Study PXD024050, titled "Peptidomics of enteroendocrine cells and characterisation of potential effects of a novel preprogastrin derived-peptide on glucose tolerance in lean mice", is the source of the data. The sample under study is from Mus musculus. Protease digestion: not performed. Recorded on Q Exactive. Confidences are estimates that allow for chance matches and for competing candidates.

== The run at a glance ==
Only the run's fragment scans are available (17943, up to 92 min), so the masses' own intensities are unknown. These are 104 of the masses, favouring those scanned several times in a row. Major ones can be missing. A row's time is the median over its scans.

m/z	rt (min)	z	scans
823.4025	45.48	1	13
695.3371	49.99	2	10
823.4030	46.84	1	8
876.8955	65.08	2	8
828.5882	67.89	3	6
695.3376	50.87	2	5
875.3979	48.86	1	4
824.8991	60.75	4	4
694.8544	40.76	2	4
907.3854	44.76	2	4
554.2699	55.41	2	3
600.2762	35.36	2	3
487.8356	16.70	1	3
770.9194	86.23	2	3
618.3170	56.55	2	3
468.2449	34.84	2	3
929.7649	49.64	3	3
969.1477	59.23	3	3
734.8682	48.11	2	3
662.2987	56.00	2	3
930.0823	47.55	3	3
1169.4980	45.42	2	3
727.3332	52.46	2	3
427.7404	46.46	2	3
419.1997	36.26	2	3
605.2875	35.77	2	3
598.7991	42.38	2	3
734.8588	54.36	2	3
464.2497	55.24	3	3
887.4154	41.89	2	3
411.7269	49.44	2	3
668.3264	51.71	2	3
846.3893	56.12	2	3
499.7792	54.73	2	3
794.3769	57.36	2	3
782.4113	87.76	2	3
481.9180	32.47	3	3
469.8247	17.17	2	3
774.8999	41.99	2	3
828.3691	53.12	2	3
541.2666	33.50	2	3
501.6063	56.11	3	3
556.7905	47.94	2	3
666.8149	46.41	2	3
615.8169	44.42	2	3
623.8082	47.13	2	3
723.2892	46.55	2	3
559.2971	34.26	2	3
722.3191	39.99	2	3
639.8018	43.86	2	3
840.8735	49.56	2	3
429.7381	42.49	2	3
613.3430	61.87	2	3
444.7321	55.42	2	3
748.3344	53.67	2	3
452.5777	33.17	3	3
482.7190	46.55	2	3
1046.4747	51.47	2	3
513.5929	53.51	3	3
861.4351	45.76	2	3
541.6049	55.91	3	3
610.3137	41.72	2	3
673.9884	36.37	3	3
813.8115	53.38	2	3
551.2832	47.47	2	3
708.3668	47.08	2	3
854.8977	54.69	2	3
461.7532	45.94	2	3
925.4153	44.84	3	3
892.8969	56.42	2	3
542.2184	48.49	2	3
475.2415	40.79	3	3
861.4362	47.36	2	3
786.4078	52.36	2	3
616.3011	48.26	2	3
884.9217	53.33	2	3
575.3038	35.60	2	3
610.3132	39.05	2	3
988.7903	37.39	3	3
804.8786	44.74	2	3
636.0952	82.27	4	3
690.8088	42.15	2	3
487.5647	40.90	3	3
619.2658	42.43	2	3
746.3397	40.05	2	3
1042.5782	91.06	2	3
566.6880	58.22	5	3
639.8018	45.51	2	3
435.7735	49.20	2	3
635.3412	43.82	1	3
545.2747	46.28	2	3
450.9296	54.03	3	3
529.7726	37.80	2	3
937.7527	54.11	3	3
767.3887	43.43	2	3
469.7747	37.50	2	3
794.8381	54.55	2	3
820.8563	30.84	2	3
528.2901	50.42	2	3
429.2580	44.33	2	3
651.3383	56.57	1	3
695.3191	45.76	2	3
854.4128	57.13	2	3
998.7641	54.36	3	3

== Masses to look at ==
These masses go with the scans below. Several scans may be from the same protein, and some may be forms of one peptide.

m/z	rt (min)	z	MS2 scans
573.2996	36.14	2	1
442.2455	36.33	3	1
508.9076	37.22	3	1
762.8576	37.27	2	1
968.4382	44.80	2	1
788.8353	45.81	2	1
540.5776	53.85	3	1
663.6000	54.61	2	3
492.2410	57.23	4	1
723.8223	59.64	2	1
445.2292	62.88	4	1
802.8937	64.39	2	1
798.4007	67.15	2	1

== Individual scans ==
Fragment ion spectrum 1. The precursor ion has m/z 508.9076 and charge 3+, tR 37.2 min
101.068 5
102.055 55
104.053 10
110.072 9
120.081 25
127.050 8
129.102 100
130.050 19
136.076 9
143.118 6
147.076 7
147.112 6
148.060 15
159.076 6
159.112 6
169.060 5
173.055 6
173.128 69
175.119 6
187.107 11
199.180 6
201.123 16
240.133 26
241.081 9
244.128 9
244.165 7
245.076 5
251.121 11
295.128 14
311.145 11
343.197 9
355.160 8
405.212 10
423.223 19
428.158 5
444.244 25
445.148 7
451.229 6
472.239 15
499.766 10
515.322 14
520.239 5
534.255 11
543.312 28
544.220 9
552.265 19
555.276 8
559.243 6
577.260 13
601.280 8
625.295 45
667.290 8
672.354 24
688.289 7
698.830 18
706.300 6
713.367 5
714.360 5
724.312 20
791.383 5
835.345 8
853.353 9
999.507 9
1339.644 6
Proposed peptides: {"SLKDVEEGDEKFE": "99%"}
Matched peaks: [(102.055, "imm. E"), (120.081, "imm. F"), (130.050, "y1-H2O+"), (148.060, "y1+"), (173.128, "a2+"), (201.123, "b2+"), (295.128, "y2+"), (343.197, "internal KDV"), (405.212, "y3-H2O+"), (423.223, "y3+"), (444.244, "b4+"), (472.239, "internal KDVE"), (520.239, "internal DEKF"), (534.255, "y4-H2O+"), (543.312, "b5+"), (552.265, "y4+"), (667.290, "y5+"), (672.354, "b6+"), (706.300, "y6-H2O+"), (724.312, "y6+"), (835.345, "y7-H2O+"), (853.353, "y7+")]

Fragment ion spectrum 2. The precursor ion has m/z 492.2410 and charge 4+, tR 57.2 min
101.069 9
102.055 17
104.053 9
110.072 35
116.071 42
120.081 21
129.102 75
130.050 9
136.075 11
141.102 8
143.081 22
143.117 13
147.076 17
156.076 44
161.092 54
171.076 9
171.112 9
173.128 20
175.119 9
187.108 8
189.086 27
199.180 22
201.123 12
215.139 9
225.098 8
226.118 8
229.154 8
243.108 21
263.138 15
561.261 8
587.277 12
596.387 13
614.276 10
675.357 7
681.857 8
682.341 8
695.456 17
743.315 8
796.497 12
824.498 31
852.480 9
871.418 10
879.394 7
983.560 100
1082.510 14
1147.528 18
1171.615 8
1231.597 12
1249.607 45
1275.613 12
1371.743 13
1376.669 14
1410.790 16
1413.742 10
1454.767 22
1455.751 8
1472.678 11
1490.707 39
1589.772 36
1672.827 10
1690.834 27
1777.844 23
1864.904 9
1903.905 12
Proposed peptides: {"TSSTVNTKFEKEELESH": "99%"}
Matched peaks: [(102.055, "imm. E"), (110.072, "imm. H"), (120.081, "imm. F"), (156.076, "y1+"), (161.092, "a2+"), (171.076, "b2-H2O+"), (189.086, "b2+"), (225.098, "y2-H2O+"), (243.108, "y2+"), (614.276, "y5+"), (743.315, "y6+"), (871.418, "y7+"), (1147.528, "y9+"), (1275.613, "y10+"), (1376.669, "y11+"), (1472.678, "y12-H2O+"), (1490.707, "y12+"), (1589.772, "y13+"), (1672.827, "y14-H2O+"), (1690.834, "y14+"), (1777.844, "y15+"), (1864.904, "y16+")]

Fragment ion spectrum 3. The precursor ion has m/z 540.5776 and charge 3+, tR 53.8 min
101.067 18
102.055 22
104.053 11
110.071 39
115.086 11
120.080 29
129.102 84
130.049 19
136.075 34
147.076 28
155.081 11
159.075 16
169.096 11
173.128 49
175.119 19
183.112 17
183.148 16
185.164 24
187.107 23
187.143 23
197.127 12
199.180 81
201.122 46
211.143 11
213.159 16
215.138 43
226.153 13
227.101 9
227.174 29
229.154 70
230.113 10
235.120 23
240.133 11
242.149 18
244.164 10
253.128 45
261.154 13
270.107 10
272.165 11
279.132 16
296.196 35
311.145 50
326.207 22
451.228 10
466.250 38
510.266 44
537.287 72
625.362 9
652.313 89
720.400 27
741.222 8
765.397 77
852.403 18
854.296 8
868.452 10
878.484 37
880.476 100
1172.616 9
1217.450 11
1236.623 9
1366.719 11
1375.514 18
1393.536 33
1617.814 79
Proposed peptides: {"ILGTEDDDEEHIPH": "60%", "anything else": "40%"}
Matched peaks: [(102.055, "imm. E"), (110.071, "imm. H"), (199.180, "a2+"), (227.174, "b2+"), (235.120, "y2-H2O+"), (253.128, "y2+"), (1217.450, "y10-H2O+"), (1375.514, "y12-H2O+"), (1393.536, "y12+")]

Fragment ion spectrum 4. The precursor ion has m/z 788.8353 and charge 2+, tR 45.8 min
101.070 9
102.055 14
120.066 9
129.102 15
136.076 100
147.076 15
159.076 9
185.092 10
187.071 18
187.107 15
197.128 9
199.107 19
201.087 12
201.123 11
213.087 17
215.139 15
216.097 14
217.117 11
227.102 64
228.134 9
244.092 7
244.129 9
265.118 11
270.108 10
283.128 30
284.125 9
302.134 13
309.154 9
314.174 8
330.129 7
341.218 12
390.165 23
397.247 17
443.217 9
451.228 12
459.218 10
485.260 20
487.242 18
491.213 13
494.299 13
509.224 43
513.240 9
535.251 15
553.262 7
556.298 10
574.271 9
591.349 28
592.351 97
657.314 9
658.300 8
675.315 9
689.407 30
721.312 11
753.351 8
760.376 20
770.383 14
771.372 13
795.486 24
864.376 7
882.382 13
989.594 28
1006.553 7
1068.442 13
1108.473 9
Proposed peptides: {"DAPDGPSVEAEPEYT": "90%"}
Matched peaks: [(102.055, "y1-H2O+"), (120.066, "y1+"), (136.076, "imm. Y"), (159.076, "a2+"), (187.071, "b2+"), (265.118, "y2-H2O+"), (270.108, "internal PDG"), (283.128, "y2+"), (284.125, "b3+"), (330.129, "internal EAE"), (390.165, "internal PEY"), (491.213, "y4-H2O+"), (509.224, "y4+"), (553.262, "internal PDGPSV"), (721.312, "b8-H2O+"), (1068.442, "b11+")]

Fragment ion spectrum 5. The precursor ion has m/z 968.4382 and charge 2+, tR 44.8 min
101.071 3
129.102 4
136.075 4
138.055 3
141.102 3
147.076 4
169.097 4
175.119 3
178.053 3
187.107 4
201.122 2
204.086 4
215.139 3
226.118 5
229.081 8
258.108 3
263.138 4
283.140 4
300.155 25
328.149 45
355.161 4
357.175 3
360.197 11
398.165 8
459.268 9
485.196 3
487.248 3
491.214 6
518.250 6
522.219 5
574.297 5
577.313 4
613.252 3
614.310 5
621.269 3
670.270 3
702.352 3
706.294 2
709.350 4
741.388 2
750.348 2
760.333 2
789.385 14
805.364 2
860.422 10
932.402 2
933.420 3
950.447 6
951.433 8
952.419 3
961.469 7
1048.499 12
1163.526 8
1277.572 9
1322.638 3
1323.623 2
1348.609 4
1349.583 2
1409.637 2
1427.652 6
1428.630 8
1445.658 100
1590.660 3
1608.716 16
Proposed peptides: {"[Acetyl]-ADVYPANDSTASQDVANR": "99%"}
Matched peaks: [(101.071, "imm. Q"), (136.075, "imm. Y"), (141.102, "internal PA-CO"), (169.097, "internal PA"), (175.119, "y1+"), (229.081, "b2+"), (263.138, "internal VY"), (283.140, "internal PAN"), (300.155, "a3+"), (328.149, "b3+"), (360.197, "y3+"), (398.165, "internal PAND"), (459.268, "y4+"), (485.196, "internal PANDS"), (491.214, "b4+"), (574.297, "y5+"), (702.352, "y6+"), (789.385, "y7+"), (860.422, "y8+"), (961.469, "y9+"), (1048.499, "y10+"), (1163.526, "y11+"), (1277.572, "y12+"), (1348.609, "y13+"), (1427.652, "y14-H2O+"), (1428.630, "y14-NH3+"), (1445.658, "y14+"), (1608.716, "y15+")]

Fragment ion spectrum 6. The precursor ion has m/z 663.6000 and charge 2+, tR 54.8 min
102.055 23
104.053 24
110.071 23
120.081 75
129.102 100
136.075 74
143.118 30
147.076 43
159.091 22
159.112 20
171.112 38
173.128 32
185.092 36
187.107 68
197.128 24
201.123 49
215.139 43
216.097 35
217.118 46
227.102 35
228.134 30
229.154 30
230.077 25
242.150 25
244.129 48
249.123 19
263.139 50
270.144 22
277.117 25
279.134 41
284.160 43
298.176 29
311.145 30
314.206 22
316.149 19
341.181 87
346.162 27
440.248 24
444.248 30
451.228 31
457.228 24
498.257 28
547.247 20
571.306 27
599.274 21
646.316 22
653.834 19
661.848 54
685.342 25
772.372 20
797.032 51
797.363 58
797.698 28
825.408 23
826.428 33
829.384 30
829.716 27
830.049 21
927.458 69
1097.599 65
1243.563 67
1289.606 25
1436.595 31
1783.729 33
Proposed peptides: unassigned

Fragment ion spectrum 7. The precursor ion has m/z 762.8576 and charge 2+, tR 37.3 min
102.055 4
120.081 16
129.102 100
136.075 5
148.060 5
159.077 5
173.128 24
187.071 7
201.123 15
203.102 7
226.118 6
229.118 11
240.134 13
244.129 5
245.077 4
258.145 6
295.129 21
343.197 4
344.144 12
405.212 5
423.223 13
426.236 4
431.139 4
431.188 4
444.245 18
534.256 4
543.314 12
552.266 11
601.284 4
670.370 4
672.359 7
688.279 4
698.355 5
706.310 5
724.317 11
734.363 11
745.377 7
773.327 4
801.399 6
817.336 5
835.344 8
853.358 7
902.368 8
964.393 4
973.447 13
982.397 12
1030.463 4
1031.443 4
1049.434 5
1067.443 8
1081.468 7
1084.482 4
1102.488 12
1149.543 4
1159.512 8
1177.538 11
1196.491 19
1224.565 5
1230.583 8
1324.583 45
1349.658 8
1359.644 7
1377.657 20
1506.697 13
The same neutral mass as scan 1, in a different charge state and at about the same time. Recurring here: scan 1's b5+, b6+, y1+, y2+, y3+, y4+, y6+ and y7+.
Proposed peptides: {"SLKDVEEGDEKFE": "99%"}
Matched peaks: [(102.055, "imm. E"), (120.081, "imm. F"), (148.060, "y1+"), (159.077, "internal EG-CO"), (173.128, "a2+"), (187.071, "internal EG"), (201.123, "b2+"), (229.118, "internal VE"), (240.134, "internal EK-H2O"), (244.129, "internal KD"), (245.077, "internal DE"), (258.145, "internal EK"), (295.129, "y2+"), (343.197, "internal KDV"), (344.144, "internal DVE"), (405.212, "y3-H2O+"), (423.223, "y3+"), (426.236, "b4-H2O+"), (431.139, "internal EEGD"), (444.245, "b4+"), (534.256, "y4-H2O+"), (543.314, "b5+"), (552.266, "y4+"), (672.359, "b6+"), (706.310, "y6-H2O+"), (724.317, "y6+"), (801.399, "b7+"), (835.344, "y7-H2O+"), (853.358, "y7+"), (964.393, "y8-H2O+"), (973.447, "b9+"), (982.397, "y8+"), (1081.468, "y9+"), (1084.482, "b10-H2O+"), (1102.488, "b10+"), (1196.491, "y10+"), (1230.583, "b11+"), (1324.583, "y11+"), (1349.658, "a12+"), (1359.644, "b12-H2O+"), (1377.657, "b12+")]

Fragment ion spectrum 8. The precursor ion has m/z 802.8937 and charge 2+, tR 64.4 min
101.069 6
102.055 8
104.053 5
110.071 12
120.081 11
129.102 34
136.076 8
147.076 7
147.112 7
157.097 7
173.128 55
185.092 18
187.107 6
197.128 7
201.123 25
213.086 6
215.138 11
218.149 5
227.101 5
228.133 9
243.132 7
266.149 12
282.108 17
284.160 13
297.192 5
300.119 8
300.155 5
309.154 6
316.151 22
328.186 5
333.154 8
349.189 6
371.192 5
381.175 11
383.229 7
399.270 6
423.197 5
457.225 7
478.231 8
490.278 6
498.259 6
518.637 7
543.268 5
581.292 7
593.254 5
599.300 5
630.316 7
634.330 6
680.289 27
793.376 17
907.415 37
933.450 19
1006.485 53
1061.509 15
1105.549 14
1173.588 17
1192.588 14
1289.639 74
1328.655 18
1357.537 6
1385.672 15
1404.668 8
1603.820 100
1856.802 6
Proposed peptides: {"SIDPSVVNISDEMAK": "99%"}
Matched peaks: [(102.055, "imm. E"), (104.053, "imm. M"), (129.102, "y1-H2O+"), (147.112, "y1+"), (157.097, "internal PS-CO"), (173.128, "a2+"), (185.092, "internal PS"), (187.107, "internal SV"), (201.123, "b2+"), (213.086, "internal DP"), (218.149, "y2+"), (228.133, "internal NI"), (266.149, "internal PSV-H2O"), (282.108, "internal DPS-H2O"), (284.160, "internal PSV"), (300.119, "internal DPS"), (316.151, "b3+"), (349.189, "y3+"), (383.229, "internal PSVV"), (478.231, "y4+"), (581.292, "b6-H2O+"), (593.254, "y5+"), (599.300, "b6+"), (680.289, "y6+"), (793.376, "y7+"), (907.415, "y8+"), (1006.485, "y9+"), (1105.549, "y10+"), (1192.588, "y11+"), (1289.639, "y12+"), (1404.668, "y13+")]

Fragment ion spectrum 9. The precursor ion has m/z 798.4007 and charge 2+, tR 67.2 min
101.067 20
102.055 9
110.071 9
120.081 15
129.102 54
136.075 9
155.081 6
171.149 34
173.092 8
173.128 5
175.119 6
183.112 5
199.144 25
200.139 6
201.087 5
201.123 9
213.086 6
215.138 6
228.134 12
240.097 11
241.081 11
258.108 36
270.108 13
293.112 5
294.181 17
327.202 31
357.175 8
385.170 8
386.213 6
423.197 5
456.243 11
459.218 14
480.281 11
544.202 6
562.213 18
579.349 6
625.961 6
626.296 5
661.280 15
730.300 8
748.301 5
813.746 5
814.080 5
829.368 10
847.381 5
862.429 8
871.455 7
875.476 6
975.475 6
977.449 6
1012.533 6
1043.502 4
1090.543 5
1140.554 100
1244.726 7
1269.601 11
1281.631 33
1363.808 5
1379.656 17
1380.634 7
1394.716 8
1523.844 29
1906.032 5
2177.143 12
Proposed peptides: {"VVQEPGDYEVSVKF": "99%"}
Matched peaks: [(102.055, "imm. E"), (120.081, "imm. F"), (136.075, "imm. Y"), (171.149, "a2+"), (199.144, "b2+"), (270.108, "internal PGD"), (294.181, "y2+"), (327.202, "b3+"), (357.175, "internal VQE"), (456.243, "b4+"), (480.281, "y4+"), (562.213, "internal PGDYE"), (579.349, "y5+"), (626.296, "y11-H2O++"), (661.280, "internal PGDYEV"), (871.455, "y7+"), (1043.502, "y9+"), (1140.554, "y10+"), (1269.601, "y11+"), (1379.656, "y12-H2O+"), (1380.634, "y12-NH3+")]

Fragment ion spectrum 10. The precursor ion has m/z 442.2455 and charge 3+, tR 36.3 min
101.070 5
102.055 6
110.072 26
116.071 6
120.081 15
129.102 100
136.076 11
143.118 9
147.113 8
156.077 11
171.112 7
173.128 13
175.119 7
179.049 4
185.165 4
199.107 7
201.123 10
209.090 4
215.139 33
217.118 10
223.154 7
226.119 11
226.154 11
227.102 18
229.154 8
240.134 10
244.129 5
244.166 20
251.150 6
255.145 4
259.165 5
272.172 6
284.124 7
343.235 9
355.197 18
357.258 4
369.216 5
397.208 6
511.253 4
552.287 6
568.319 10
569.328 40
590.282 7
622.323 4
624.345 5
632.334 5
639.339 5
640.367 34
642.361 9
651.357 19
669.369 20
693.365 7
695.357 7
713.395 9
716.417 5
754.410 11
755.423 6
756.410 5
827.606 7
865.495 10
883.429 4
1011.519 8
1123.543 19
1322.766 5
Proposed peptides: {"VTRPNTSPEKPV": "99%"}
Matched peaks: [(102.055, "imm. E"), (173.128, "a2+"), (201.123, "b2+"), (215.139, "y2+"), (343.235, "y3+"), (355.197, "internal PEK"), (568.319, "b5+"), (569.328, "y5+"), (639.339, "y6-NH3+"), (651.357, "b6-H2O+"), (669.369, "b6+")]

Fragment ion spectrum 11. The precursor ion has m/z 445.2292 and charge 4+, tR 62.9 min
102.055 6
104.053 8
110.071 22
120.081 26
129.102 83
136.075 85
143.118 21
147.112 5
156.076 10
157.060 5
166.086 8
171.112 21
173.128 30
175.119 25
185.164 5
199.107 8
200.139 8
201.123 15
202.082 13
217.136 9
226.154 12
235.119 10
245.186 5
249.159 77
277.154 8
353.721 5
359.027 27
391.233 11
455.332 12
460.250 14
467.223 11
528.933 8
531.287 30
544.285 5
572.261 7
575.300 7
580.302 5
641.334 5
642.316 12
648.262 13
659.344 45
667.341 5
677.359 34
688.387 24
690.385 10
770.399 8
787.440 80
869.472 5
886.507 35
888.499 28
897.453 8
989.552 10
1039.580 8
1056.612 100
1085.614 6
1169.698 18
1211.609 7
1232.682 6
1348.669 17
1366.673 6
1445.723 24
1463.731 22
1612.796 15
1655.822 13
Proposed peptides: {"SNIPHEGKHTPLYER": "99%"}
Matched peaks: [(102.055, "imm. E"), (110.071, "imm. H"), (136.075, "imm. Y"), (175.119, "y1+"), (202.082, "b2+"), (467.223, "y3+"), (580.302, "y4+"), (659.344, "y5-H2O+"), (677.359, "y5+"), (897.453, "y7-H2O+"), (1211.609, "y10-H2O+"), (1348.669, "y11-H2O+"), (1366.673, "y11+"), (1445.723, "y12-H2O+"), (1463.731, "y12+")]

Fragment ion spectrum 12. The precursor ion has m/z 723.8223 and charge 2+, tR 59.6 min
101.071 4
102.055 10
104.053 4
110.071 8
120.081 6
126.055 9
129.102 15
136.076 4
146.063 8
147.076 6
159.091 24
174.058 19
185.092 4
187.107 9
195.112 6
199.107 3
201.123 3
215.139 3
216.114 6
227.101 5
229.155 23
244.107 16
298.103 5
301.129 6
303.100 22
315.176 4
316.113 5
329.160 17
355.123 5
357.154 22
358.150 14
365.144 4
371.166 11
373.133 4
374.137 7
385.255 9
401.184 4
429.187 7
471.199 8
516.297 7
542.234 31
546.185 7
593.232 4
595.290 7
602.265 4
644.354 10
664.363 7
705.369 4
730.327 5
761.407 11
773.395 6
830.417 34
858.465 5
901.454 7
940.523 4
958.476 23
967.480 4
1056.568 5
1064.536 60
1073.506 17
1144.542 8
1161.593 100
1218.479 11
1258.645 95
Proposed peptides: {"[Acetyl]-MEADGAGEQMRPL": "99%"}
Matched peaks: [(101.071, "imm. Q"), (102.055, "imm. E"), (104.053, "imm. M"), (146.063, "a1+"), (174.058, "b1+"), (229.155, "y2+"), (298.103, "internal EAD-H2O"), (303.100, "b2+"), (316.113, "internal EAD"), (373.133, "internal EADG"), (374.137, "b3+"), (385.255, "y3+"), (516.297, "y4+"), (546.185, "b5+"), (644.354, "y5+"), (773.395, "y6+"), (830.417, "y7+"), (901.454, "y8+"), (958.476, "y9+"), (1073.506, "y10+"), (1144.542, "y11+"), (1218.479, "b11+")]

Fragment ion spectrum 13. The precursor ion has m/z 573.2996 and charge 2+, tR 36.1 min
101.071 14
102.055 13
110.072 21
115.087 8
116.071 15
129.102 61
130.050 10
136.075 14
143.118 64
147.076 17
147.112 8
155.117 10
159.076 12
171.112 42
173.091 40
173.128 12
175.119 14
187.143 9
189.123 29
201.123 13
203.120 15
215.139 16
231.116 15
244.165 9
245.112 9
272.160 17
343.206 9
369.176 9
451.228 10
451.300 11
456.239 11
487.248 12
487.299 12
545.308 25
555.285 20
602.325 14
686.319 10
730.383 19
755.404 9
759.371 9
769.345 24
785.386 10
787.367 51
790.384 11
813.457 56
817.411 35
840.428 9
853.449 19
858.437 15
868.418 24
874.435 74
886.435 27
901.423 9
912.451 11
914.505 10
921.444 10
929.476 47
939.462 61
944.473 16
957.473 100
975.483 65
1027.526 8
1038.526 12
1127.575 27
Proposed peptides: {"GLTGSQDRAAVA": "99%"}
Matched peaks: [(101.071, "imm. Q"), (143.118, "a2+"), (159.076, "internal TG"), (171.112, "b2+"), (187.143, "internal LT-CO"), (189.123, "y2+"), (215.139, "internal LT"), (244.165, "a3+"), (272.160, "b3+"), (487.299, "y5+"), (602.325, "y6+"), (730.383, "y7+"), (817.411, "y8+"), (858.437, "a9+"), (868.418, "b9-H2O+"), (874.435, "y9+"), (886.435, "b9+"), (929.476, "a10+"), (939.462, "b10-H2O+"), (957.473, "b10+"), (975.483, "y10+"), (1038.526, "b11-H2O+")]

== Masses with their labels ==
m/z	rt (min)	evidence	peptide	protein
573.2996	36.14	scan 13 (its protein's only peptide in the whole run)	GLTGSQDRAAVA	Uba1 (rests on one peptide)
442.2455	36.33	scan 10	VTRPNTSPEKPV	Slc4a7
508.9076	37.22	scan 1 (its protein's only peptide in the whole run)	SLKDVEEGDEKFE	Sbds (rests on one peptide)
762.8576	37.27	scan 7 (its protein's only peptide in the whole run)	SLKDVEEGDEKFE	Sbds (rests on one peptide)
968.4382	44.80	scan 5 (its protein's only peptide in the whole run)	[Acetyl]-ADVYPANDSTASQDVANR	Prkca (rests on one peptide)
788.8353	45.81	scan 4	DAPDGPSVEAEPEYT	Plec
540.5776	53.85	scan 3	ILGTEDDDEEHIPH (uncertain)	Slc4a7 (or a close relative), if the peptide is right
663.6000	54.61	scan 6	unlabelled	-
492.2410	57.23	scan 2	TSSTVNTKFEKEELESH	Slc4a7
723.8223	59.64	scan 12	[Acetyl]-MEADGAGEQMRPL	Slc4a7
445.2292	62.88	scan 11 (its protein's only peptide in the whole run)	SNIPHEGKHTPLYER	FAM120A (rests on one peptide)
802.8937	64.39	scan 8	SIDPSVVNISDEMAK	Slc4a7
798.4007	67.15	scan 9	VVQEPGDYEVSVKF	Flna

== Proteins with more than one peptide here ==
- Scans 2, 8, 10 and 12: 4 peptides of Sodium bicarbonate cotransporter 3 (Slc4a7, Q8BTY2). These scans cover residues 1-13, 29-45, 972-986 and 1002-1013 of its 1034 residues. Scan 3 may belong here too.